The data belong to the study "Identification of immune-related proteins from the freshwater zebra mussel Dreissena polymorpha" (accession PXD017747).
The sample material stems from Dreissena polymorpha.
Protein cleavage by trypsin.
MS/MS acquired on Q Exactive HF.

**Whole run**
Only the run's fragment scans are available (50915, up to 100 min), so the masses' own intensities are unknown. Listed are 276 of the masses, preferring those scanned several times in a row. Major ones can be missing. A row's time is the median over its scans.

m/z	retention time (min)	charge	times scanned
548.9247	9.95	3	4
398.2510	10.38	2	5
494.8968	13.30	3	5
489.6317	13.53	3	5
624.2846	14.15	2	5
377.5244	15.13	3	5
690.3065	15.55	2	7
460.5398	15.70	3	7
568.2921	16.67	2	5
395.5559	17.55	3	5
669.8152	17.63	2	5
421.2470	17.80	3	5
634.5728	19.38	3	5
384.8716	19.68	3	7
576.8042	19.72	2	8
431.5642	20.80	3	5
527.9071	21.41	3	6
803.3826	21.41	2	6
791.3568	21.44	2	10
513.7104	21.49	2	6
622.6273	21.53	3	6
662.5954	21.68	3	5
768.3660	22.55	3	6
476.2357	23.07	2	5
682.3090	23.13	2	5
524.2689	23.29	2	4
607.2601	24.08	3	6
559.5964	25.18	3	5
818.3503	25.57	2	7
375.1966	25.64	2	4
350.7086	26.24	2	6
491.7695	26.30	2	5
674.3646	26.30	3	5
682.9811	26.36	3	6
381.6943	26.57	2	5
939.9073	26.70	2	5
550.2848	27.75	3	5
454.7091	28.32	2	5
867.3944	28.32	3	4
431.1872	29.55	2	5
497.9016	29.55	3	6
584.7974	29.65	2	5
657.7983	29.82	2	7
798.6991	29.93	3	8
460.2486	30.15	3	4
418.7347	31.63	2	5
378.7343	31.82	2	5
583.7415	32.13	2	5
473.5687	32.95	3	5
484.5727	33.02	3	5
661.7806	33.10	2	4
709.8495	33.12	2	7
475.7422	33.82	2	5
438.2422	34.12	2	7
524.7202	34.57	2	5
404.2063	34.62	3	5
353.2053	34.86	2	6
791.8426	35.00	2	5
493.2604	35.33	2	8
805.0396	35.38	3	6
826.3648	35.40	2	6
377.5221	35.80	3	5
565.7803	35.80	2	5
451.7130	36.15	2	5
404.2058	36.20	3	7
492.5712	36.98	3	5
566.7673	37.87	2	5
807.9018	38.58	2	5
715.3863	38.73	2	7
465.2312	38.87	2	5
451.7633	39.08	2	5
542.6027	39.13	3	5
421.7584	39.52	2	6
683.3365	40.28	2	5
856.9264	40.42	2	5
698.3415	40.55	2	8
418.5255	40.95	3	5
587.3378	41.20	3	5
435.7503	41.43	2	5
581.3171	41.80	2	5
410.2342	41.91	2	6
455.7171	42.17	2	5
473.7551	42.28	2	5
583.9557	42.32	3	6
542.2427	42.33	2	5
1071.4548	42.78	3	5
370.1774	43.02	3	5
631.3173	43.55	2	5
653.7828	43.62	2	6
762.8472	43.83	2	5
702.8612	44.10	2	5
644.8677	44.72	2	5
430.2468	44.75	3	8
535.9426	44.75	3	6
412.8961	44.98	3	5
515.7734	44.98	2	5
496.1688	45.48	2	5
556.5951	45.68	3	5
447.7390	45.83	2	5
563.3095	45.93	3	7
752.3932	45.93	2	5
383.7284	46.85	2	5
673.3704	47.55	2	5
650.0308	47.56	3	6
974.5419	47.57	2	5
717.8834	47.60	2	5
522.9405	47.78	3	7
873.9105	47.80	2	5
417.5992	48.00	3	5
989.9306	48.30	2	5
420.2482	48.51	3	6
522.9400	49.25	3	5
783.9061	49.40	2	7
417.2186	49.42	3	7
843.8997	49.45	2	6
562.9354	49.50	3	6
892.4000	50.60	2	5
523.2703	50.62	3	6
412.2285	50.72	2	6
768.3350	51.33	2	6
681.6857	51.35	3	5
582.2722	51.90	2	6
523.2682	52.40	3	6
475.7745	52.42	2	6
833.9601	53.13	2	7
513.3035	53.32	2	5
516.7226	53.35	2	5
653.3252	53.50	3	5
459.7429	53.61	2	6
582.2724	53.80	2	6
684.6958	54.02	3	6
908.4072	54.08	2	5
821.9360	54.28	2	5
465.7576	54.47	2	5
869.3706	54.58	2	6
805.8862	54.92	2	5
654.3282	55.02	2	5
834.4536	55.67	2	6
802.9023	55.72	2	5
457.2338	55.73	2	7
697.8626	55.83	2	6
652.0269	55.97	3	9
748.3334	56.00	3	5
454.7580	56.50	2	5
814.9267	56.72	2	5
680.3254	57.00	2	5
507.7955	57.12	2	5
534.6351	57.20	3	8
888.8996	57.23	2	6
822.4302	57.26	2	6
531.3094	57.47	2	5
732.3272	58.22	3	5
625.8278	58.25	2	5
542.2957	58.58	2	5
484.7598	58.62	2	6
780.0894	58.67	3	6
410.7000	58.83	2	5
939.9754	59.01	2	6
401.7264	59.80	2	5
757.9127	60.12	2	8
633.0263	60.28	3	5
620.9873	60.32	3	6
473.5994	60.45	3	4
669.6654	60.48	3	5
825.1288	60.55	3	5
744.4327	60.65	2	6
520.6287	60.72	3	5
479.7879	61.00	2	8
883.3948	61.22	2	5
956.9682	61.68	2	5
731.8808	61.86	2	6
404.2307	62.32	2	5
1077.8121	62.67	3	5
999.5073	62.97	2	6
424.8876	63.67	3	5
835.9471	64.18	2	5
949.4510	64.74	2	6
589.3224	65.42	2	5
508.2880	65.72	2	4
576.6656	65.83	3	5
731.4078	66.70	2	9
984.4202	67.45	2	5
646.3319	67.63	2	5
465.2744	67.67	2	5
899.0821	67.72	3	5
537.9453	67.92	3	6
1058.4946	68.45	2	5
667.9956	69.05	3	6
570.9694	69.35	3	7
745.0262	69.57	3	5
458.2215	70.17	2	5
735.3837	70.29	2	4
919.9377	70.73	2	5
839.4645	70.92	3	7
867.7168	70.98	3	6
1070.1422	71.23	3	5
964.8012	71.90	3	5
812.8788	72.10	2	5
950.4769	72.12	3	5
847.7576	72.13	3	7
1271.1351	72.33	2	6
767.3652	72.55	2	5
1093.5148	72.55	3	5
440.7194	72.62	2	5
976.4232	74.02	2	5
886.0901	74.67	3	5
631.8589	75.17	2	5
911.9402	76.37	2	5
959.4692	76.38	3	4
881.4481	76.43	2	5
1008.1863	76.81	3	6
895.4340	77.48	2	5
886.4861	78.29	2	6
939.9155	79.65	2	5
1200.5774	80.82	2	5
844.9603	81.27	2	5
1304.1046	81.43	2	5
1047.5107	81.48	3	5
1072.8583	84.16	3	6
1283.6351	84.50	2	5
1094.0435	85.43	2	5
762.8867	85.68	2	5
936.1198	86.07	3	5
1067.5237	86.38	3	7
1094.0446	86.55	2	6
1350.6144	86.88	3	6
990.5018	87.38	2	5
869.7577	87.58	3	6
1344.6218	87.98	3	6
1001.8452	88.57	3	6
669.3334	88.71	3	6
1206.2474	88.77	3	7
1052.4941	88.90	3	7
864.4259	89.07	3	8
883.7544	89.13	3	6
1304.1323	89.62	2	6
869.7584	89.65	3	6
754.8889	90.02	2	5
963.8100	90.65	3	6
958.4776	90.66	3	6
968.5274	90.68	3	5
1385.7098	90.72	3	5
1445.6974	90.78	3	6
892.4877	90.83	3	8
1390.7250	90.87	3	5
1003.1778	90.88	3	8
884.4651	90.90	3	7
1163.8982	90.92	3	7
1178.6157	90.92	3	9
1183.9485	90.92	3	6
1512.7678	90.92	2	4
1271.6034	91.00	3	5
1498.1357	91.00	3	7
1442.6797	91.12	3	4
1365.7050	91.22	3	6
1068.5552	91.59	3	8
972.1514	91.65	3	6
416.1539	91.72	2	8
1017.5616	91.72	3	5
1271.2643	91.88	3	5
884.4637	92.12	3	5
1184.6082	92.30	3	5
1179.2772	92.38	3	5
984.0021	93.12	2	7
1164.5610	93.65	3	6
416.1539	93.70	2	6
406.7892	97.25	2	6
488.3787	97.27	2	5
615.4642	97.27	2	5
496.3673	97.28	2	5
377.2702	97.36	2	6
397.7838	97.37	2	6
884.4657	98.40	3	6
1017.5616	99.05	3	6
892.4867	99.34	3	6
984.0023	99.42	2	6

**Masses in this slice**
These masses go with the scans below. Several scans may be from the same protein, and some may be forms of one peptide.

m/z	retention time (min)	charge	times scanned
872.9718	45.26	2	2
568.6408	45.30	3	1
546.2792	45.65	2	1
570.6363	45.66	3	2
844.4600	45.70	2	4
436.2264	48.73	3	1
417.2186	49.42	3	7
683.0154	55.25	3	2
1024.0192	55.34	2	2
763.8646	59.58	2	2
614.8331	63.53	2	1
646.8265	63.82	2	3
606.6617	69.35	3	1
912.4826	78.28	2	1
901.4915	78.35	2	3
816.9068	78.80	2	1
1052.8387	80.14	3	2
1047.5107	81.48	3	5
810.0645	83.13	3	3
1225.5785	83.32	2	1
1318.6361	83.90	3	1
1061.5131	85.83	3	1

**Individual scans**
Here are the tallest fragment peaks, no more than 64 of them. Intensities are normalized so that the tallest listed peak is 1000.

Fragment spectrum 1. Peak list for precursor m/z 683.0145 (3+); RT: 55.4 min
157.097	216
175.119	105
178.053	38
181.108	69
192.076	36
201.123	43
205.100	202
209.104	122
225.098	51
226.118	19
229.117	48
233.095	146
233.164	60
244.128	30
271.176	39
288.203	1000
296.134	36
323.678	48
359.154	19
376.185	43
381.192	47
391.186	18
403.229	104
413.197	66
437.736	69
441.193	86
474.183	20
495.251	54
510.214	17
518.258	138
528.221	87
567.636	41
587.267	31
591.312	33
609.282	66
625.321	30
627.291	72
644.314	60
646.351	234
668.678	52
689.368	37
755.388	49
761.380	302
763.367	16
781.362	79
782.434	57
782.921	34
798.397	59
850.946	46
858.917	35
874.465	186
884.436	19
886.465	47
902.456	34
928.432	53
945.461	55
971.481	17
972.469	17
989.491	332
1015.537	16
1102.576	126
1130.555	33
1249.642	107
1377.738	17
Leading candidate: TMAHSVK(+43.01)FIDIDKDDLR [fairly high]
From: Alpha-2-macroglobulin (DPMN_107739, A0A9D4K7I7)
Annotation: 175.119 -> y1+ | 288.203 -> y2+ | 403.229 -> y3+ | 518.258 -> y4+ | 646.351 -> y5+ | 323.678 -> y5++ | 761.380 -> y6+ | 381.192 -> y6++ | 874.465 -> y7+ | 437.736 -> y7++ | 989.491 -> y8+ | 495.251 -> y8++ | 1102.576 -> y9+ | 1249.642 -> y10+ | 625.321 -> y10++ | 233.095 -> b2+ | 441.193 -> b4+ | 528.221 -> b5+ | 627.291 -> b6+ | 798.397 -> b7+ | 945.461 -> b8+ | 271.176 -> y2-NH3+ | 971.481 -> y8-H2O+ | 972.469 -> y8-NH3+ | 510.214 -> b5-H2O+ | 609.282 -> b6-H2O+ | 781.362 -> b7-NH3+ | 391.186 -> b7-NH3++ | 928.432 -> b8-NH3+ | 205.100 -> a2+ | 413.197 -> a4+ | 181.108 -> AH-CO internal | 201.123 -> ID-CO internal | 209.104 -> AH internal | 225.098 -> HS internal | 229.117 -> ID internal | 244.128 -> DK internal | 296.134 -> AHS internal | 359.154 -> DKD internal | 376.185 -> FID internal | 474.183 -> DKDD internal

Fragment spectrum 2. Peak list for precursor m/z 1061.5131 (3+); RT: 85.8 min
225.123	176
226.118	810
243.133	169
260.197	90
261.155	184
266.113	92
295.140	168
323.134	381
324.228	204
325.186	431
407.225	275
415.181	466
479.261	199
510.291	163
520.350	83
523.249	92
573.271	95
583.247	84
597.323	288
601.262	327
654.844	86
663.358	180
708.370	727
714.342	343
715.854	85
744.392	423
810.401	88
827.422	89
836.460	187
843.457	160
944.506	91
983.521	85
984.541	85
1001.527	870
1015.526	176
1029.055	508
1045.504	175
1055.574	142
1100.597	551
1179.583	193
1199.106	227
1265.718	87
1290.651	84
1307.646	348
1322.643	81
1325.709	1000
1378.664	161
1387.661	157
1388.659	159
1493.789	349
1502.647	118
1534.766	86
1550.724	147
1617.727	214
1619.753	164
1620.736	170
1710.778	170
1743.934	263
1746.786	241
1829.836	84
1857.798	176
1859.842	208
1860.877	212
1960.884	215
Leading candidate: (+42.01)-ISGDWILSHQQADGC(+57.02)FPQVGTVFSSYLK [medium]
From: Alpha-2-macroglobulin (DPMN_107739, A0A9D4K7I7), if the peptide is right
Annotation: 260.197 -> y2+ | 510.291 -> y4+ | 597.323 -> y5+ | 744.392 -> y6+ | 843.457 -> y7+ | 944.506 -> y8+ | 1001.527 -> y9+ | 1100.597 -> y10+ | 1325.709 -> y12+ | 663.358 -> y12++ | 243.133 -> b2+ | 415.181 -> b4+ | 601.262 -> b5+ | 714.342 -> b6+ | 827.422 -> b7+ | 1179.583 -> b10+ | 1307.646 -> b11+ | 1378.664 -> b12+ | 1550.724 -> b14+ | 1857.798 -> b16+ | 983.521 -> y9-H2O+ | 654.844 -> y12-NH3++ | 225.123 -> b2-H2O+ | 583.247 -> b5-H2O+ | 1829.836 -> a16+ | 226.118 -> PQ internal | 325.186 -> PQV internal

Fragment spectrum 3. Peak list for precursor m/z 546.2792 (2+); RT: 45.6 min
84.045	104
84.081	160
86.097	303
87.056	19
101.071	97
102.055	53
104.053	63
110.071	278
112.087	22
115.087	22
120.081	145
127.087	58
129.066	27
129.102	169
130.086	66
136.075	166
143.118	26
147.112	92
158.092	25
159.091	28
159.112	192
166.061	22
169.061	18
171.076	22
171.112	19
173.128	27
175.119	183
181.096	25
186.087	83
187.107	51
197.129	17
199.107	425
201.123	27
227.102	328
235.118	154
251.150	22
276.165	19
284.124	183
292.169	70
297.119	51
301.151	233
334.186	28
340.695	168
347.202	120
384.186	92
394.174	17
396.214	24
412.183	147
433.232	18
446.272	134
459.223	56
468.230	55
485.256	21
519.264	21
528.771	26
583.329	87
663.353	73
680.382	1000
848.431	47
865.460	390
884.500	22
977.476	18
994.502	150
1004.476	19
Leading candidate: PEGQPHVATR [fairly high]
From: Alpha-2-macroglobulin (DPMN_107739, A0A9D4K7I7)
Annotation: 175.119 -> y1+ | 276.165 -> y2+ | 347.202 -> y3+ | 446.272 -> y4+ | 583.329 -> y5+ | 292.169 -> y5++ | 680.382 -> y6+ | 340.695 -> y6++ | 865.460 -> y8+ | 433.232 -> y8++ | 994.502 -> y9+ | 227.102 -> b2+ | 284.124 -> b3+ | 412.183 -> b4+ | 459.223 -> b9++ | 158.092 -> y1-NH3+ | 663.353 -> y6-NH3+ | 396.214 -> y7-NH3++ | 848.431 -> y8-NH3+ | 977.476 -> y9-NH3+ | 394.174 -> b4-H2O+ | 199.107 -> a2+ | 384.186 -> a4+ | 143.118 -> VA-CO internal | 171.112 -> VA internal | 186.087 -> GQ internal | 235.118 -> PH internal | 334.186 -> PHV internal | 84.045 -> immonium E-H2O | 101.071 -> immonium Q | 102.055 -> immonium E | 110.071 -> immonium H | 112.087 -> immonium R-NH3

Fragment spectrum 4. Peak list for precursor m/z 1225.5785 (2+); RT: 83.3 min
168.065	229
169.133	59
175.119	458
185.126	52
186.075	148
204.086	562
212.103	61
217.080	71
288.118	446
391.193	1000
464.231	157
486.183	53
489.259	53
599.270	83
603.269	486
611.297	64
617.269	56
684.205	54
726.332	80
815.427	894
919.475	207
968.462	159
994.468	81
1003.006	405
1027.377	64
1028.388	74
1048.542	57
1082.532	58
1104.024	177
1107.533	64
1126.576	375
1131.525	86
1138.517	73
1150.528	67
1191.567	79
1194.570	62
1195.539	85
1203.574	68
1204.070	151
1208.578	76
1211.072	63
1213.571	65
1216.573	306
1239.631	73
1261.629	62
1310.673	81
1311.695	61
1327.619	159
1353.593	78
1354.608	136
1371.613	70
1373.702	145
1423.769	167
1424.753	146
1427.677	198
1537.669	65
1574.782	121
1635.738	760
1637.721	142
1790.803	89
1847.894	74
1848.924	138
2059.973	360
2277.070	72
Leading candidate: GGESDSETIELALPVDLVPDSER with a sodium ion in place of a proton (+21.982 Da); the site is not settled [low]
From: Alpha-2-macroglobulin (DPMN_107739, A0A9D4K7I7), if the peptide is right
Annotation: 175.119 -> y1+ | 391.193 -> y3+ | 603.269 -> y5+ | 815.427 -> y7+ | 1126.576 -> y10+ | 1310.673 -> y12+ | 1423.769 -> y13+ | 1574.782 -> y14+ | 1003.006 -> y18++ | 1104.024 -> y20++ | 1027.377 -> b10+ | 1635.738 -> b16+ | 1847.894 -> b18+ | 2059.973 -> b20+ | 1216.573 -> precursor-H2O++ | 185.126 -> LA internal | 217.080 -> ES internal | 1028.388 -> b10+ 13C

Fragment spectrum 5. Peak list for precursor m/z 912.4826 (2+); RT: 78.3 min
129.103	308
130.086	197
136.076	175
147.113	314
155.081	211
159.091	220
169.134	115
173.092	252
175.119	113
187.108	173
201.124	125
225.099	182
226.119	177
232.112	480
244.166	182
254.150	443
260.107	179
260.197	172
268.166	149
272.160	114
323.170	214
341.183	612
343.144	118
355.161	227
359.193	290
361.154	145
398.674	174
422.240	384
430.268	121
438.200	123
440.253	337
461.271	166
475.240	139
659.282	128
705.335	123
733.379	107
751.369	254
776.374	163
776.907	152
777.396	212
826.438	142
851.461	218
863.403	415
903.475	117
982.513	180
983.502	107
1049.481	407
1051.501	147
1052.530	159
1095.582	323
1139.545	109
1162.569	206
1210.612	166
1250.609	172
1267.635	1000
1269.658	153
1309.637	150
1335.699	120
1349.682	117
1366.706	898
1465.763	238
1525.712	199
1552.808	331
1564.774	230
Leading candidate: no reliable match

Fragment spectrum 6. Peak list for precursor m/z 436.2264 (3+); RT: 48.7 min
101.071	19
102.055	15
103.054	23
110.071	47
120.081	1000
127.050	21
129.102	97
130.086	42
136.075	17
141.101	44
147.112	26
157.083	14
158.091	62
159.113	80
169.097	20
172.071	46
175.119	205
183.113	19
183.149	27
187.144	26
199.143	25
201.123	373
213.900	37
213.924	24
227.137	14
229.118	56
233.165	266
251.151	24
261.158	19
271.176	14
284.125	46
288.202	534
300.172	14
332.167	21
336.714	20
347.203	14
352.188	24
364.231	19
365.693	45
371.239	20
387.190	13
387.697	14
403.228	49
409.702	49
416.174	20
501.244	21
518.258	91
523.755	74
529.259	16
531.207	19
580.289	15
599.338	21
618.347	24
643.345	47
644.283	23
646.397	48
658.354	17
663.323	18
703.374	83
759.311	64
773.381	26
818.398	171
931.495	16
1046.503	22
Against scan 1, this peptide measures about 740.36 Da lighter. The peaks in common include scan 1's y1+, y2+, y3+ and y4+.
Leading candidate: FIDIDK(+57.02)DDLR [medium]
From: Alpha-2-macroglobulin (DPMN_107739, A0A9D4K7I7), if the peptide is right
Annotation: 175.119 -> y1+ | 288.202 -> y2+ | 403.228 -> y3+ | 518.258 -> y4+ | 703.374 -> y5+ | 352.188 -> y5++ | 818.398 -> y6+ | 409.702 -> y6++ | 931.495 -> y7+ | 1046.503 -> y8+ | 523.755 -> y8++ | 261.158 -> b2+ | 158.091 -> y1-NH3+ | 271.176 -> y2-NH3+ | 233.165 -> a2+ | 201.123 -> ID-CO internal | 229.118 -> ID internal | 416.174 -> DK(+57.02)D internal | 529.259 -> DIDK(+57.02) internal | 531.207 -> DK(+57.02)DD internal | 120.081 -> immonium F

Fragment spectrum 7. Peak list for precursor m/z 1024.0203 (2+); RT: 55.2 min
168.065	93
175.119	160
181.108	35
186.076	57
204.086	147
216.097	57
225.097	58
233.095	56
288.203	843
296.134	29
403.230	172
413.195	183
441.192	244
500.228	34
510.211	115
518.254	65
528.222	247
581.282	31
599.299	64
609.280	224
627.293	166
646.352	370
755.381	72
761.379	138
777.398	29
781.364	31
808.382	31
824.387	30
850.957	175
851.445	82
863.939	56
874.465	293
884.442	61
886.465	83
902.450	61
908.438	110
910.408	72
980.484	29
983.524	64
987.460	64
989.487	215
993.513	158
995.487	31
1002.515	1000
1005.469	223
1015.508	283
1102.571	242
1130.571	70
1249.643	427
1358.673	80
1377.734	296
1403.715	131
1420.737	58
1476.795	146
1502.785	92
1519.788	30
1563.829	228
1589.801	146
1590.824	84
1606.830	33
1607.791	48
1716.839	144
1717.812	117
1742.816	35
Same neutral mass as scan 1, at another charge and at about the same time. The peaks in common include that scan's y3+, y4+, y5+, y6+, y7+, y8+, y9+ and y10+.
Leading candidate: TMAHSVK(+43.01)FIDIDKDDLR [fairly high]
From: Alpha-2-macroglobulin (DPMN_107739, A0A9D4K7I7)
Annotation: 175.119 -> y1+ | 288.203 -> y2+ | 403.230 -> y3+ | 518.254 -> y4+ | 646.352 -> y5+ | 761.379 -> y6+ | 874.465 -> y7+ | 989.487 -> y8+ | 1102.571 -> y9+ | 1249.643 -> y10+ | 1420.737 -> y11+ | 1606.830 -> y13+ | 233.095 -> b2+ | 441.192 -> b4+ | 528.222 -> b5+ | 627.293 -> b6+ | 1403.715 -> y11-NH3+ | 1502.785 -> y12-NH3+ | 1589.801 -> y13-NH3+ | 863.939 -> y14-NH3++ | 510.211 -> b5-H2O+ | 609.280 -> b6-H2O+ | 781.364 -> b7-NH3+ | 1742.816 -> b15-NH3+ | 413.195 -> a4+ | 500.228 -> a5+ | 599.299 -> a6+ | 1015.508 -> precursor-NH3++ | 225.097 -> HS internal | 296.134 -> AHS internal

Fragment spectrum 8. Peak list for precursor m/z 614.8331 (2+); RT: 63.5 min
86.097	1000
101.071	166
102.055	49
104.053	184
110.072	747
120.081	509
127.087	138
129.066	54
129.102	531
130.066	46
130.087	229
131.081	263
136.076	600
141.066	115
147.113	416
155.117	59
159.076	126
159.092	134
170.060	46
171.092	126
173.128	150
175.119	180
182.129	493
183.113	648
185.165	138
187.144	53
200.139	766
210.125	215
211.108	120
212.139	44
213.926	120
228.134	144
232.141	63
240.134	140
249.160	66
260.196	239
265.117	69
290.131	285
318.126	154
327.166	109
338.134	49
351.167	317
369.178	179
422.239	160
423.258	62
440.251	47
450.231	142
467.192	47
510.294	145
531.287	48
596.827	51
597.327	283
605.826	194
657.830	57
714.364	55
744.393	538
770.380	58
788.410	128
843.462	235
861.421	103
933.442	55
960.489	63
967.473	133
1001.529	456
Leading candidate: QVGTVFSSYLK [high]
From: Alpha-2-macroglobulin (DPMN_107739, A0A9D4K7I7)
Annotation: 147.113 -> y1+ | 260.196 -> y2+ | 423.258 -> y3+ | 510.294 -> y4+ | 597.327 -> y5+ | 744.393 -> y6+ | 843.462 -> y7+ | 422.239 -> y7++ | 1001.529 -> y9+ | 228.134 -> b2+ | 129.102 -> y1-H2O+ | 130.087 -> y1-NH3+ | 210.125 -> b2-H2O+ | 211.108 -> b2-NH3+ | 369.178 -> b4-NH3+ | 101.071 -> a1+ | 200.139 -> a2+ | 605.826 -> precursor-H2O++ | 131.081 -> GT-CO internal | 141.066 -> GT-H2O internal | 159.076 -> GT internal | 338.134 -> SSY internal | 86.097 -> immonium L/I | 120.081 -> immonium F | 136.076 -> immonium Y

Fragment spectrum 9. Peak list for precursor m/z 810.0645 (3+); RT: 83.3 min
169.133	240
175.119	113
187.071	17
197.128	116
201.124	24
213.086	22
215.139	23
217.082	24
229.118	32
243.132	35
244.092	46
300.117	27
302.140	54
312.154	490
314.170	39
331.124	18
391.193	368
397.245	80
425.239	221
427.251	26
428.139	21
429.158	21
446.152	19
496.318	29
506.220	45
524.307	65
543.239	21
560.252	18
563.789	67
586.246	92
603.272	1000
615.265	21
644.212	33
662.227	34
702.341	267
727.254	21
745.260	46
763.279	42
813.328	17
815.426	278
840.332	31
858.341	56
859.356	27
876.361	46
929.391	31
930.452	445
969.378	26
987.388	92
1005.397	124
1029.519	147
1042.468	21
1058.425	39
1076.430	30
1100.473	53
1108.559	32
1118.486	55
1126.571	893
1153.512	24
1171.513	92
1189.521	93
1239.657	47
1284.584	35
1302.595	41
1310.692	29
Leading candidate: GGESDSETIELALPVDLVPDSER [high]
From: Alpha-2-macroglobulin (DPMN_107739, A0A9D4K7I7)
Annotation: 175.119 -> y1+ | 391.193 -> y3+ | 506.220 -> y4+ | 603.272 -> y5+ | 302.140 -> y5++ | 702.341 -> y6+ | 815.426 -> y7+ | 930.452 -> y8+ | 1029.519 -> y9+ | 1126.571 -> y10+ | 563.789 -> y10++ | 1239.657 -> y11+ | 1310.692 -> y12+ | 244.092 -> b3+ | 331.124 -> b4+ | 446.152 -> b5+ | 662.227 -> b7+ | 763.279 -> b8+ | 876.361 -> b9+ | 1005.397 -> b10+ | 1118.486 -> b11+ | 1189.521 -> b12+ | 1302.595 -> b13+ | 586.246 -> y5-NH3+ | 1108.559 -> y10-H2O+ | 428.139 -> b5-H2O+ | 644.212 -> b7-H2O+ | 745.260 -> b8-H2O+ | 858.341 -> b9-H2O+ | 987.388 -> b10-H2O+ | 1100.473 -> b11-H2O+ | 1171.513 -> b12-H2O+ | 1284.584 -> b13-H2O+ | 169.133 -> PV-CO internal | 187.071 -> GE internal | 197.128 -> PV internal | 201.124 -> DL-CO internal | 213.086 -> PD internal | 215.139 -> TI internal | 217.082 -> ES internal | 229.118 -> DL internal | 243.132 -> IE internal | 300.117 -> PDS internal | 312.154 -> PVD internal | 314.170 -> ELA internal | 425.239 -> LPVD internal | 429.158 -> PDSE internal | 524.307 -> PVDLV internal

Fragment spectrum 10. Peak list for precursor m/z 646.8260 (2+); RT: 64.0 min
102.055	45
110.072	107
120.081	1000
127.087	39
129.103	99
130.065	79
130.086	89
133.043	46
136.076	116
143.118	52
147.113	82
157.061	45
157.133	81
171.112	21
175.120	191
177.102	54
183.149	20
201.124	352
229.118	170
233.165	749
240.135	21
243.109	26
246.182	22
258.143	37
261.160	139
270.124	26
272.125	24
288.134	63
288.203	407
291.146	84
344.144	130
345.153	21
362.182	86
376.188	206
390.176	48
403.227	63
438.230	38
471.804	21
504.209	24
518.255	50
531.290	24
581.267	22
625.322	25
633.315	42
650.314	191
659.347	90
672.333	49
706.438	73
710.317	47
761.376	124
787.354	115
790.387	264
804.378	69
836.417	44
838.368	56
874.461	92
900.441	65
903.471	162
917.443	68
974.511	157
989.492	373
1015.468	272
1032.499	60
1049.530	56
Compared with scan 1, the neutral mass is about 754.38 Da lighter. Shared peaks include scan 1's y1+, y2+, y3+ and y4+.
Leading candidate: FIDIDK(+43.01)DDLR [fairly high]
From: Alpha-2-macroglobulin (DPMN_107739, A0A9D4K7I7)
Annotation: 175.120 -> y1+ | 288.203 -> y2+ | 403.227 -> y3+ | 518.255 -> y4+ | 804.378 -> y6+ | 1032.499 -> y8+ | 261.160 -> b2+ | 376.188 -> b3+ | 672.333 -> y5-NH3+ | 787.354 -> y6-NH3+ | 900.441 -> y7-NH3+ | 1015.468 -> y8-NH3+ | 233.165 -> a2+ | 201.124 -> ID-CO internal | 229.118 -> ID internal | 344.144 -> DID internal | 120.081 -> immonium F

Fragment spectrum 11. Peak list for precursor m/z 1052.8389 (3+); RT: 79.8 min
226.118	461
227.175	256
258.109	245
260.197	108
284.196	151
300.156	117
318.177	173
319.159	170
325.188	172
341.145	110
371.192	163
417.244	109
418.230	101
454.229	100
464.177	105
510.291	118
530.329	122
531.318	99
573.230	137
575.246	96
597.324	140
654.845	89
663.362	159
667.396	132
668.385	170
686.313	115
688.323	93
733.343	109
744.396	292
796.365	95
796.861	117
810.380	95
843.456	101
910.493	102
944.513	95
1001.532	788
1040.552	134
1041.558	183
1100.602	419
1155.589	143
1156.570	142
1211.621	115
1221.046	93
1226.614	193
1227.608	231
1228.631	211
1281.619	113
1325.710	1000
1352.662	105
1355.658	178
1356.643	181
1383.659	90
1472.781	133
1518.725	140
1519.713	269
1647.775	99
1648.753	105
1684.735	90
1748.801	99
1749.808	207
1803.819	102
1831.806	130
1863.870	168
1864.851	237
Compared with scan 8, this peptide measures about 1927.84 Da heavier. The peaks in common include scan 8's y2+, y4+, y5+, y6+, y7+ and y9+.
Leading candidate: ISGDW(+15.99)ILSHQQADGC(+57.02)FPQVGTVFSSYLK [medium]
From: Alpha-2-macroglobulin (DPMN_107739, A0A9D4K7I7), if the peptide is right
Annotation: 260.197 -> y2+ | 510.291 -> y4+ | 597.324 -> y5+ | 744.396 -> y6+ | 843.456 -> y7+ | 944.513 -> y8+ | 1001.532 -> y9+ | 1100.602 -> y10+ | 1325.710 -> y12+ | 663.362 -> y12++ | 1472.781 -> y13+ | 575.246 -> b5+ | 688.323 -> b6+ | 1281.619 -> b11+ | 1352.662 -> b12+ | 1684.735 -> b15+ | 1831.806 -> b16+ | 1211.621 -> y11-NH3+ | 654.845 -> y12-NH3++ | 1383.659 -> y24-H2O++ | 1803.819 -> a16+ | 325.188 -> PQV internal

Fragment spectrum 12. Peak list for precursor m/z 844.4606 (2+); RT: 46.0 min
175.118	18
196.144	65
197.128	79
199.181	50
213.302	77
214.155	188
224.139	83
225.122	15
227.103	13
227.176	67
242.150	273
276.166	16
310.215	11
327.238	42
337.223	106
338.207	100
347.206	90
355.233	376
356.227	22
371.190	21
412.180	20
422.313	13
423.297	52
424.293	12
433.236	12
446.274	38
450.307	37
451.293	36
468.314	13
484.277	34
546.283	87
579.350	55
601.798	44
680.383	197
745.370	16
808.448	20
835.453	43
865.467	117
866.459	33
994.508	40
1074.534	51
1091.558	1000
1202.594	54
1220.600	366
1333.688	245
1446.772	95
Against scan 3, this peptide measures about 596.36 Da heavier. The peaks in common include that scan's y1+, y2+, y3+, y4+, y6+, y8+, y8++ and y9+.
Leading candidate: QLLIEPEGQPHVATR [high]
From: Alpha-2-macroglobulin (DPMN_107739, A0A9D4K7I7)
Annotation: 175.118 -> y1+ | 276.166 -> y2+ | 347.206 -> y3+ | 446.274 -> y4+ | 680.383 -> y6+ | 808.448 -> y7+ | 865.467 -> y8+ | 433.236 -> y8++ | 994.508 -> y9+ | 1091.558 -> y10+ | 546.283 -> y10++ | 1220.600 -> y11+ | 1333.688 -> y12+ | 1446.772 -> y13+ | 242.150 -> b2+ | 355.233 -> b3+ | 468.314 -> b4+ | 1074.534 -> y10-NH3+ | 1202.594 -> y11-H2O+ | 601.798 -> y11-H2O++ | 224.139 -> b2-H2O+ | 225.122 -> b2-NH3+ | 337.223 -> b3-H2O+ | 338.207 -> b3-NH3+ | 450.307 -> b4-H2O+ | 451.293 -> b4-NH3+ | 579.350 -> b5-H2O+ | 214.155 -> a2+ | 327.238 -> a3+ | 835.453 -> precursor-H2O++ | 199.181 -> LL-CO internal | 227.103 -> EP internal | 227.176 -> LL internal | 412.180 -> PEGQ internal

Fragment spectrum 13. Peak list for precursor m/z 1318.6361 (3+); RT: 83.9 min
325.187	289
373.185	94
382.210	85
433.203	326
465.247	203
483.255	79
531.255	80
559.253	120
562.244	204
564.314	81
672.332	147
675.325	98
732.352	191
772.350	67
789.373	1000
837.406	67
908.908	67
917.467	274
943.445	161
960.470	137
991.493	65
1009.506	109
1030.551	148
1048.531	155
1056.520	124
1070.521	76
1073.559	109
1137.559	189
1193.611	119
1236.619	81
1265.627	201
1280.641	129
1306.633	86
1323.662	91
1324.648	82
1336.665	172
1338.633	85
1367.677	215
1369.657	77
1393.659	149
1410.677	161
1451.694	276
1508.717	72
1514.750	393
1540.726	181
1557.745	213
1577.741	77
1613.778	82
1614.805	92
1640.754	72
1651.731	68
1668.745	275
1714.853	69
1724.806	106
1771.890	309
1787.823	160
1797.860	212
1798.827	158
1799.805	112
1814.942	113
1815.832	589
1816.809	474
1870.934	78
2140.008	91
Leading candidate: ISGDWILSHQQADGC(+57.02)FPQVGTVFSSYLK(+43.01)GGLEGDNK [medium]
From: Alpha-2-macroglobulin (DPMN_107739, A0A9D4K7I7), if the peptide is right
Annotation: 433.203 -> y4+ | 562.244 -> y5+ | 675.325 -> y6+ | 732.352 -> y7+ | 789.373 -> y8+ | 960.470 -> y9+ | 1073.559 -> y10+ | 1236.619 -> y11+ | 1323.662 -> y12+ | 1410.677 -> y13+ | 1557.745 -> y14+ | 559.253 -> b5+ | 672.332 -> b6+ | 1009.506 -> b9+ | 1137.559 -> b10+ | 1265.627 -> b11+ | 1336.665 -> b12+ | 1451.694 -> b13+ | 1508.717 -> b14+ | 1668.745 -> b15+ | 1815.832 -> b16+ | 2140.008 -> b19+ | 1070.521 -> b19++ | 772.350 -> y8-NH3+ | 943.445 -> y9-NH3+ | 1056.520 -> y10-NH3+ | 1306.633 -> y12-NH3+ | 1393.659 -> y13-NH3+ | 1540.726 -> y14-NH3+ | 1797.860 -> y17-NH3+ | 991.493 -> b9-H2O+ | 1651.731 -> b15-NH3+ | 531.255 -> a5+ | 1640.754 -> a15+ | 1787.823 -> a16+ | 325.187 -> PQV internal | 373.185 -> FPQ internal | 382.210 -> PQVG internal | 483.255 -> PQVGT internal

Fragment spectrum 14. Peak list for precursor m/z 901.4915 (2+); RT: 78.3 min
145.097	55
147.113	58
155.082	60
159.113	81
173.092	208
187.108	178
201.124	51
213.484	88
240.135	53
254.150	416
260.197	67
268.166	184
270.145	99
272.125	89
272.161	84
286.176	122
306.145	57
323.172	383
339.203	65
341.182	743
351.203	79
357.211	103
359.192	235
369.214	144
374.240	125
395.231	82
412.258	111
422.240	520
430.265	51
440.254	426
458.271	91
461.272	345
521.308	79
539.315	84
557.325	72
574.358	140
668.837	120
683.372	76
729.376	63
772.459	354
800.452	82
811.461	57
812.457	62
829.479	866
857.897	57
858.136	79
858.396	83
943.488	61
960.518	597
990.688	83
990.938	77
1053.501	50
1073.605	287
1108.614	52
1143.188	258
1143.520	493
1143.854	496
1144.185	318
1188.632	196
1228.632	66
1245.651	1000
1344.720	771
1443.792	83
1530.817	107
Leading candidate: ATVSVVGDIMGPTLSNLK [high]
From: Alpha-2-macroglobulin (DPMN_107739, A0A9D4K7I7)
Annotation: 147.113 -> y1+ | 260.197 -> y2+ | 374.240 -> y3+ | 461.272 -> y4+ | 574.358 -> y5+ | 772.459 -> y7+ | 829.479 -> y8+ | 960.518 -> y9+ | 1073.605 -> y10+ | 1188.632 -> y11+ | 1245.651 -> y12+ | 1344.720 -> y13+ | 1443.792 -> y14+ | 1530.817 -> y15+ | 173.092 -> b2+ | 272.161 -> b3+ | 359.192 -> b4+ | 557.325 -> b6+ | 729.376 -> b8+ | 1228.632 -> b13+ | 357.211 -> y3-NH3+ | 811.461 -> y8-H2O+ | 812.457 -> y8-NH3+ | 943.488 -> y9-NH3+ | 155.082 -> b2-H2O+ | 254.150 -> b3-H2O+ | 341.182 -> b4-H2O+ | 440.254 -> b5-H2O+ | 539.315 -> b6-H2O+ | 145.097 -> a2+ | 159.113 -> VS-CO internal | 187.108 -> VS internal | 201.124 -> TV internal | 268.166 -> VSV-H2O internal | 272.125 -> VGD internal | 286.176 -> VSV internal | 369.214 -> GPTL internal

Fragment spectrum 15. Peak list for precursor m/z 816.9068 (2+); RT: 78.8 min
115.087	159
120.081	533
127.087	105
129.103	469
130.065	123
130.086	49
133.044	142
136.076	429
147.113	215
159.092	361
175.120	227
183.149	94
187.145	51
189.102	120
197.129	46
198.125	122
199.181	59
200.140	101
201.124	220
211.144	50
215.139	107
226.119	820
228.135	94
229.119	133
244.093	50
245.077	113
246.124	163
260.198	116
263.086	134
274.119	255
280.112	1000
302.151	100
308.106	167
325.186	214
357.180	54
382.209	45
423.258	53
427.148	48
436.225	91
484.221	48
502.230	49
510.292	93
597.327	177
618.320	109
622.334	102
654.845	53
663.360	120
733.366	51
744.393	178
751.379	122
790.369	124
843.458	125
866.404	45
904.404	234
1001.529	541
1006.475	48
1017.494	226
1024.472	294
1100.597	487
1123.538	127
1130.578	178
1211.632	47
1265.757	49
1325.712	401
Relative to scan 8, this peptide measures about 404.15 Da heavier. The peaks in common include that scan's y1+, y2+, y3+, y4+, y5+, y6+, y7+ and y9+.
Leading candidate: C(+57.02)FPQVGTVFSSYLK [high]
From: Alpha-2-macroglobulin (DPMN_107739, A0A9D4K7I7)
Annotation: 147.113 -> y1+ | 260.198 -> y2+ | 423.258 -> y3+ | 510.292 -> y4+ | 597.327 -> y5+ | 744.393 -> y6+ | 843.458 -> y7+ | 1001.529 -> y9+ | 1100.597 -> y10+ | 1325.712 -> y12+ | 663.360 -> y12++ | 308.106 -> b2+ | 129.103 -> y1-H2O+ | 130.086 -> y1-NH3+ | 1211.632 -> y11-NH3+ | 654.845 -> y12-NH3++ | 133.044 -> a1+ | 280.112 -> a2+ | 198.125 -> PQ-CO internal | 200.140 -> QV-CO internal | 201.124 -> TV internal | 226.119 -> PQ internal | 228.135 -> QV internal | 325.186 -> PQV internal | 382.209 -> PQVG internal | 120.081 -> immonium F | 136.076 -> immonium Y

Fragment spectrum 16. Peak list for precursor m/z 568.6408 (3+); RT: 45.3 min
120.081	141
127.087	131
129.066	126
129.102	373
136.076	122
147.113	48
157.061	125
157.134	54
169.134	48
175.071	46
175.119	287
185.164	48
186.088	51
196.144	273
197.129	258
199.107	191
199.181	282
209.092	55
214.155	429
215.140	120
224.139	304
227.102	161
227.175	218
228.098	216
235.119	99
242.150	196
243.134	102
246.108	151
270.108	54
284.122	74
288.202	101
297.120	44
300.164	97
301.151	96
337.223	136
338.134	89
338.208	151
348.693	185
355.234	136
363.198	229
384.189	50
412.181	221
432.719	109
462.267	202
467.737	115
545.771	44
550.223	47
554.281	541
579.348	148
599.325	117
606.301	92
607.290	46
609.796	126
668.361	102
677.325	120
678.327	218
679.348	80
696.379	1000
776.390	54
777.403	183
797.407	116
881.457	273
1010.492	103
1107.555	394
Leading candidate: not identified

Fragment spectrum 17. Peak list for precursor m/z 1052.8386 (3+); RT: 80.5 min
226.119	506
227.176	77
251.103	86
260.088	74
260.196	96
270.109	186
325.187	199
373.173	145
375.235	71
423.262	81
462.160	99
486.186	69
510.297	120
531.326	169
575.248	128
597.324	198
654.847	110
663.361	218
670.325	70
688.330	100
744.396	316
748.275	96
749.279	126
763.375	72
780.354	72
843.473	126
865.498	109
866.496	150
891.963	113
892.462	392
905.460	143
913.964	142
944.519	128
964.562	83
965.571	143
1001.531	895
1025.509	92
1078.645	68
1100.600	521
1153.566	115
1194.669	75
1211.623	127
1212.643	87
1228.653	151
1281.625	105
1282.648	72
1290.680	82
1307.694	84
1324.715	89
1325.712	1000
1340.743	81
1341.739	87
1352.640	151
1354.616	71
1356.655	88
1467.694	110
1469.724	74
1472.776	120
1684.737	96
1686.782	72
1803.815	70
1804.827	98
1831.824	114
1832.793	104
Relative to scan 15, this peptide measures about 1523.69 Da heavier. The peaks in common include that scan's y4+, y5+, y6+, y7+, y9+, y10+, y12+ and y12++. Moved by the same mass: that scan's b2+ to 1831.824 (b16+ here).
Leading candidate: ISGDW(+15.99)ILSHQQADGC(+57.02)FPQVGTVFSSYLK [fairly high]
From: Alpha-2-macroglobulin (DPMN_107739, A0A9D4K7I7)
Annotation: 260.196 -> y2+ | 423.262 -> y3+ | 510.297 -> y4+ | 597.324 -> y5+ | 744.396 -> y6+ | 843.473 -> y7+ | 944.519 -> y8+ | 1001.531 -> y9+ | 1100.600 -> y10+ | 1228.653 -> y11+ | 1325.712 -> y12+ | 663.361 -> y12++ | 1472.776 -> y13+ | 373.173 -> b4+ | 575.248 -> b5+ | 688.330 -> b6+ | 1025.509 -> b9+ | 1153.566 -> b10+ | 1281.625 -> b11+ | 1352.640 -> b12+ | 1467.694 -> b13+ | 1684.737 -> b15+ | 1831.824 -> b16+ | 1211.623 -> y11-NH3+ | 1307.694 -> y12-H2O+ | 654.847 -> y12-NH3++ | 1282.648 -> y23-H2O++ | 1469.724 -> y26-H2O++ | 670.325 -> b6-H2O+ | 1803.815 -> a16+ | 226.119 -> PQ internal | 227.176 -> IL internal | 251.103 -> SY internal | 260.088 -> SGD internal | 325.187 -> PQV internal | 462.160 -> SGDW(+15.99) internal | 1804.827 -> a16+ 13C

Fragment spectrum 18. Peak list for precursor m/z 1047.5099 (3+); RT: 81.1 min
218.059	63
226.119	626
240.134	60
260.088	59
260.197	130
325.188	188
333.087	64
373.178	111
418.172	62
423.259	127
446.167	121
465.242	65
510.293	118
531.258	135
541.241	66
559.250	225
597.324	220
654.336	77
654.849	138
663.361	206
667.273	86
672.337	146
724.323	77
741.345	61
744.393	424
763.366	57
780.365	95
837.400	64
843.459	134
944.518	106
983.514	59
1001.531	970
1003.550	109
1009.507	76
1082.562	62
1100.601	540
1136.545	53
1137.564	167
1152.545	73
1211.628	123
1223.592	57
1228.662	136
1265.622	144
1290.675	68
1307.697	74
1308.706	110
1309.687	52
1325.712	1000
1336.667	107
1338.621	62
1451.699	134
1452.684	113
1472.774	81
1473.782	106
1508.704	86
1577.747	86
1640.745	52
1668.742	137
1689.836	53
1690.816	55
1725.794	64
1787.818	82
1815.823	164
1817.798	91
Compared with scan 17, the neutral mass is about 15.99 Da lighter. The peaks in common include that scan's y7+, y8+, y9+, y10+, y11+, y12+, y12++ and y13+. Shifted by that mass: scan 17's b5+ to 559.250, b6+ to 672.337, b9+ to 1009.507, b10+ to 1137.564, b11+ to 1265.622.
Leading candidate: ISGDWILSHQQADGC(+57.02)FPQVGTVFSSYLK [high]
From: Alpha-2-macroglobulin (DPMN_107739, A0A9D4K7I7)
Annotation: 260.197 -> y2+ | 423.259 -> y3+ | 510.293 -> y4+ | 597.324 -> y5+ | 744.393 -> y6+ | 843.459 -> y7+ | 944.518 -> y8+ | 1001.531 -> y9+ | 1100.601 -> y10+ | 1228.662 -> y11+ | 1325.712 -> y12+ | 663.361 -> y12++ | 1472.774 -> y13+ | 1689.836 -> y15+ | 373.178 -> b4+ | 559.250 -> b5+ | 672.337 -> b6+ | 1009.507 -> b9+ | 1137.564 -> b10+ | 1265.622 -> b11+ | 1336.667 -> b12+ | 1451.699 -> b13+ | 1508.704 -> b14+ | 1668.742 -> b15+ | 1815.823 -> b16+ | 983.514 -> y9-H2O+ | 1211.628 -> y11-NH3+ | 1307.697 -> y12-H2O+ | 1308.706 -> y12-NH3+ | 654.849 -> y12-NH3++ | 1787.818 -> y16-NH3+ | 240.134 -> b3-H2O+ | 541.241 -> b5-H2O+ | 654.336 -> b6-H2O+ | 531.258 -> a5+ | 1640.745 -> a15+ | 218.059 -> GC(+57.02) internal | 226.119 -> PQ internal | 260.088 -> SGD internal | 325.188 -> PQV internal | 333.087 -> DGC(+57.02) internal | 446.167 -> SGDW internal | 1473.782 -> y13+ 13C

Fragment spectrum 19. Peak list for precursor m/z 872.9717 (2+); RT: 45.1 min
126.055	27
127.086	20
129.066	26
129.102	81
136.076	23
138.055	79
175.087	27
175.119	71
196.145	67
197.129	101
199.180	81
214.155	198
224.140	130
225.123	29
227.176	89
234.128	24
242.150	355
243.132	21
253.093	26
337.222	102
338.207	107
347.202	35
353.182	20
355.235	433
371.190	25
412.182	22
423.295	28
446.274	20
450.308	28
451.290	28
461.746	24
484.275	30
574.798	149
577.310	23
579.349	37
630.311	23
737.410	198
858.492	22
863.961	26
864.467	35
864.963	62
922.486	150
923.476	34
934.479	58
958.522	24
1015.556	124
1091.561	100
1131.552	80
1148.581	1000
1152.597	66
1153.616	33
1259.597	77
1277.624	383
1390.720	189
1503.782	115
Relative to scan 12, this peptide measures about 57.02 Da heavier. Shared peaks include that scan's b2+, b3+, y1+, y3+ and y4+. Shifted by that mass, divided by the ion's charge: that scan's y6+ to 737.410, y8+ to 922.486, y8++ to 461.746, y10+ to 1148.581, y10++ to 574.798.
Leading candidate: QLLIEPEGQPH(+57.02)VATR [medium]
From: Alpha-2-macroglobulin (DPMN_107739, A0A9D4K7I7), if the peptide is right
Annotation: 175.119 -> y1+ | 347.202 -> y3+ | 446.274 -> y4+ | 737.410 -> y6+ | 922.486 -> y8+ | 461.746 -> y8++ | 1148.581 -> y10+ | 574.798 -> y10++ | 1277.624 -> y11+ | 1390.720 -> y12+ | 1503.782 -> y13+ | 242.150 -> b2+ | 355.235 -> b3+ | 1131.552 -> y10-NH3+ | 1259.597 -> y11-H2O+ | 630.311 -> y11-H2O++ | 224.140 -> b2-H2O+ | 225.123 -> b2-NH3+ | 337.222 -> b3-H2O+ | 338.207 -> b3-NH3+ | 450.308 -> b4-H2O+ | 451.290 -> b4-NH3+ | 579.349 -> b5-H2O+ | 214.155 -> a2+ | 863.961 -> precursor-H2O++ | 864.467 -> precursor-NH3++ | 199.180 -> LL-CO internal | 227.176 -> LL internal | 243.132 -> IE internal | 412.182 -> PEGQ internal | 864.963 -> precursor-NH3++ 13C

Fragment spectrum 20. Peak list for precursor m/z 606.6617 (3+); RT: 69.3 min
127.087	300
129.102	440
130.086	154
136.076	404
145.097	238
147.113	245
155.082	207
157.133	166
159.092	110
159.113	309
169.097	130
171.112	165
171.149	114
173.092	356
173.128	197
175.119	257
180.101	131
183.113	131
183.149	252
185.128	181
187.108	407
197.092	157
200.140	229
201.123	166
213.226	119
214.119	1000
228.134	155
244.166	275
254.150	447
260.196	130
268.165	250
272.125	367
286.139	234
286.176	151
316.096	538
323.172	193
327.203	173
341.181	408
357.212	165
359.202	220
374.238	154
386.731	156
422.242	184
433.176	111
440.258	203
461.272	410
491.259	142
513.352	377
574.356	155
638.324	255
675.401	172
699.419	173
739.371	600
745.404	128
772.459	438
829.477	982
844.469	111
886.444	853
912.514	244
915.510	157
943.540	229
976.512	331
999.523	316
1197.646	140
Against scan 14, the neutral mass is about 15.99 Da heavier. Recurring here: that scan's b2+, y1+, y2+, y3+, y4+, y5+, y7+ and y8+. Moved by the same mass: that scan's y9+ to 976.512.
Leading candidate: ATVSVVGDIM(+15.99)GPTLSNLK [high]
From: Alpha-2-macroglobulin (DPMN_107739, A0A9D4K7I7)
Annotation: 147.113 -> y1+ | 260.196 -> y2+ | 374.238 -> y3+ | 461.272 -> y4+ | 574.356 -> y5+ | 675.401 -> y6+ | 772.459 -> y7+ | 386.731 -> y7++ | 829.477 -> y8+ | 976.512 -> y9+ | 173.092 -> b2+ | 129.102 -> y1-H2O+ | 130.086 -> y1-NH3+ | 357.212 -> y3-NH3+ | 912.514 -> y9-CH4SO+ | 1197.646 -> y12-CH4SO+ | 155.082 -> b2-H2O+ | 254.150 -> b3-H2O+ | 341.181 -> b4-H2O+ | 145.097 -> a2+ | 244.166 -> a3+ | 268.165 -> VSV-H2O internal | 272.125 -> VGD internal | 286.139 -> GDI internal | 286.176 -> VSV internal | 433.176 -> GDIM(+15.99) internal
Probable second peptide in the scan: VNIFTFTQSR, 2+, precursor 606.82. Ions: 175.119 -> y1+ | 214.119 -> b2+ | 327.203 -> b3+ | 491.259 -> y4+ | 638.324 -> y5+ | 739.371 -> y6+ | 886.444 -> y7+ | 999.523 -> y8+

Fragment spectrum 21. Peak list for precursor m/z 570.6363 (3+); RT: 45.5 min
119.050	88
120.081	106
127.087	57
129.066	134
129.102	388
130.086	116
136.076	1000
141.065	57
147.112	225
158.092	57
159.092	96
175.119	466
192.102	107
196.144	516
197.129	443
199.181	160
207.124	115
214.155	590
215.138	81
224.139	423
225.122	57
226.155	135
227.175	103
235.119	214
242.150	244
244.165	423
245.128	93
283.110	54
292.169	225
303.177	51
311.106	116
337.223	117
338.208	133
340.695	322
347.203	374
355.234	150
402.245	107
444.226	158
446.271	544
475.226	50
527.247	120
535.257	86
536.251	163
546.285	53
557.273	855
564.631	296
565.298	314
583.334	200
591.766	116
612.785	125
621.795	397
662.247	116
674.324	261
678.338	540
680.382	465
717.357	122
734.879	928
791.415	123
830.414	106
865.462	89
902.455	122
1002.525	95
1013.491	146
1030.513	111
Relative to scan 12, this peptide measures about 21.98 Da heavier. The peaks in common include that scan's b2+, b3+, y1+, y3+, y4+, y6+, y8+ and y10++.
Leading candidate: QLLIEPEGQPHVATR and a sodium ion in place of a proton (+21.982 Da), position not fixed by the fragments [fairly high]
From: Alpha-2-macroglobulin (DPMN_107739, A0A9D4K7I7)
Annotation: 175.119 -> y1+ | 347.203 -> y3+ | 446.271 -> y4+ | 583.334 -> y5+ | 292.169 -> y5++ | 680.382 -> y6+ | 340.695 -> y6++ | 865.462 -> y8+ | 546.285 -> y10++ | 621.795 -> y11++ | 678.338 -> y12++ | 734.879 -> y13++ | 791.415 -> y14++ | 242.150 -> b2+ | 355.234 -> b3+ | 902.455 -> b8+ | 1030.513 -> b9+ | 158.092 -> y1-NH3+ | 612.785 -> y11-H2O++ | 224.139 -> b2-H2O+ | 225.122 -> b2-NH3+ | 337.223 -> b3-H2O+ | 338.208 -> b3-NH3+ | 1013.491 -> b9-NH3+ | 214.155 -> a2+ | 1002.525 -> a9+ | 564.631 -> precursor-H2O+++ | 199.181 -> LL-CO internal | 207.124 -> PH-CO internal | 227.175 -> LL internal | 235.119 -> PH internal

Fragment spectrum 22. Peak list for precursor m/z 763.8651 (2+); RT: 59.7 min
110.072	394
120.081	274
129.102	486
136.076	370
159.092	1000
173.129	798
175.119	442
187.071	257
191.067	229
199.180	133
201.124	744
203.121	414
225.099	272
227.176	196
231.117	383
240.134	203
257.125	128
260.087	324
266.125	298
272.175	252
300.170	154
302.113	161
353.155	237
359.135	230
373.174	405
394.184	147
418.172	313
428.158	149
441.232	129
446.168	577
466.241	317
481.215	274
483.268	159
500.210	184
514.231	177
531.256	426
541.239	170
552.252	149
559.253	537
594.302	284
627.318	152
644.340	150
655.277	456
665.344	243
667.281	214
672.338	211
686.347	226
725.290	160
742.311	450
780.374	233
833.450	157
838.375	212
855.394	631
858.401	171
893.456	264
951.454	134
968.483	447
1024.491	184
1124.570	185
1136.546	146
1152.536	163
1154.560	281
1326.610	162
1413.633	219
Relative to scan 18, this peptide measures about 1613.79 Da lighter. Recurring here: that scan's b4+, b5+ and b6+.
Leading candidate: ISGDWILSHQQADG [high]
From: Alpha-2-macroglobulin (DPMN_107739, A0A9D4K7I7)
Annotation: 191.067 -> y2+ | 655.277 -> y6+ | 742.311 -> y7+ | 855.394 -> y8+ | 968.483 -> y9+ | 1154.560 -> y10+ | 1326.610 -> y12+ | 1413.633 -> y13+ | 201.124 -> b2+ | 373.174 -> b4+ | 559.253 -> b5+ | 672.338 -> b6+ | 500.210 -> y5-H2O+ | 725.290 -> y7-NH3+ | 838.375 -> y8-NH3+ | 951.454 -> y9-NH3+ | 1136.546 -> y10-H2O+ | 240.134 -> b3-H2O+ | 541.239 -> b5-H2O+ | 173.129 -> a2+ | 531.256 -> a5+ | 644.340 -> a6+ | 187.071 -> AD internal | 199.180 -> IL-CO internal | 225.099 -> SH internal | 227.176 -> IL internal | 257.125 -> QQ internal | 260.087 -> SGD internal | 266.125 -> HQ internal | 272.175 -> WI-CO internal | 300.170 -> WI internal | 302.113 -> DW internal | 353.155 -> SHQ internal | 359.135 -> GDW internal | 394.184 -> HQQ internal | 446.168 -> SGDW internal | 466.241 -> LSHQ internal | 481.215 -> SHQQ internal | 110.072 -> immonium H | 159.092 -> immonium W

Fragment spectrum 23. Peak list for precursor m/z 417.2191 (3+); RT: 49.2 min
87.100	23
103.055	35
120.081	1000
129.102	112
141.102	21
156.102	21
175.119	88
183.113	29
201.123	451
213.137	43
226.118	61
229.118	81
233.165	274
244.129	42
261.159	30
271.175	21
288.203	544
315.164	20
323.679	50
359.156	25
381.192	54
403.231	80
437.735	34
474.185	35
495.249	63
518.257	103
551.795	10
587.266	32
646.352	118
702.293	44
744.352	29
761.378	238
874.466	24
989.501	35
Against scan 10, this peptide measures about 43.00 Da lighter. The peaks in common include scan 10's b2+, y1+, y2+, y3+ and y4+. Shifted by that mass: scan 10's y6+ to 761.378.
Leading candidate: FIDIDKDDLR [high]
From: Alpha-2-macroglobulin (DPMN_107739, A0A9D4K7I7)
Annotation: 175.119 -> y1+ | 288.203 -> y2+ | 403.231 -> y3+ | 518.257 -> y4+ | 646.352 -> y5+ | 323.679 -> y5++ | 761.378 -> y6+ | 381.192 -> y6++ | 874.466 -> y7+ | 437.735 -> y7++ | 495.249 -> y8++ | 551.795 -> y9++ | 261.159 -> b2+ | 271.175 -> y2-NH3+ | 315.164 -> y5-NH3++ | 744.352 -> y6-NH3+ | 233.165 -> a2+ | 201.123 -> ID-CO internal | 229.118 -> ID internal | 244.129 -> DK internal | 359.156 -> DKD internal | 474.185 -> DKDD internal | 120.081 -> immonium F

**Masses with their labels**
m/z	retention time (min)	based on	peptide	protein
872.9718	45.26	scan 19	QLLIEPEGQPH(+57.02)VATR (uncertain)	Alpha-2-macroglobulin (A0A9D4K7I7), if the peptide is right
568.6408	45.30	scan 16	unassigned	-
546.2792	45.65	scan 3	PEGQPHVATR	Alpha-2-macroglobulin (A0A9D4K7I7)
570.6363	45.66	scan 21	QLLIEPEGQPHVATR, carrying a sodium ion in place of a proton (+21.982 Da) at an undetermined site	Alpha-2-macroglobulin (A0A9D4K7I7)
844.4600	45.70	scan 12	QLLIEPEGQPHVATR	Alpha-2-macroglobulin (A0A9D4K7I7)
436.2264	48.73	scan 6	FIDIDK(+57.02)DDLR (uncertain)	Alpha-2-macroglobulin (A0A9D4K7I7), if the peptide is right
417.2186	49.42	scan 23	FIDIDKDDLR	Alpha-2-macroglobulin (A0A9D4K7I7)
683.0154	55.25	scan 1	TMAHSVK(+43.01)FIDIDKDDLR	Alpha-2-macroglobulin (A0A9D4K7I7)
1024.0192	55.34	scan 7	TMAHSVK(+43.01)FIDIDKDDLR	Alpha-2-macroglobulin (A0A9D4K7I7)
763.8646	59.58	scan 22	ISGDWILSHQQADG	Alpha-2-macroglobulin (A0A9D4K7I7)
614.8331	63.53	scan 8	QVGTVFSSYLK	Alpha-2-macroglobulin (A0A9D4K7I7)
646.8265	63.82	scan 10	FIDIDK(+43.01)DDLR	Alpha-2-macroglobulin (A0A9D4K7I7)
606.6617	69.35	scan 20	ATVSVVGDIM(+15.99)GPTLSNLK	Alpha-2-macroglobulin (A0A9D4K7I7)
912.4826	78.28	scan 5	unassigned	-
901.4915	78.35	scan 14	ATVSVVGDIMGPTLSNLK	Alpha-2-macroglobulin (A0A9D4K7I7)
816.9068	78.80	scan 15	C(+57.02)FPQVGTVFSSYLK	Alpha-2-macroglobulin (A0A9D4K7I7)
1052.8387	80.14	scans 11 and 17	ISGDW(+15.99)ILSHQQADGC(+57.02)FPQVGTVFSSYLK	Alpha-2-macroglobulin (A0A9D4K7I7)
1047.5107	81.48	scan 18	ISGDWILSHQQADGC(+57.02)FPQVGTVFSSYLK	Alpha-2-macroglobulin (A0A9D4K7I7)
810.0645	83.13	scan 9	GGESDSETIELALPVDLVPDSER	Alpha-2-macroglobulin (A0A9D4K7I7)
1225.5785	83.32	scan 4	GGESDSETIELALPVDLVPDSER, carrying a sodium ion in place of a proton (+21.982 Da) at an undetermined site (only a guess)	Alpha-2-macroglobulin (A0A9D4K7I7), if the peptide is right
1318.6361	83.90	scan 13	ISGDWILSHQQADGC(+57.02)FPQVGTVFSSYLK(+43.01)GGLEGDNK (uncertain)	Alpha-2-macroglobulin (A0A9D4K7I7), if the peptide is right
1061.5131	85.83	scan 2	(+42.01)-ISGDWILSHQQADGC(+57.02)FPQVGTVFSSYLK (uncertain)	Alpha-2-macroglobulin (A0A9D4K7I7), if the peptide is right

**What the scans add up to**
- Scans 1, 3, 7, 8, 9, 10, 12, 14, 15, 17, 18, 20, 21, 22 and 23: 10 peptides of Alpha-2-macroglobulin (DPMN_107739, A0A9D4K7I7). These scans cover residues 1046-1060, 1068-1108 and 1194-1238 of its 1786 residues. Scans 2, 4, 6, 11, 13 and 19 may belong here too.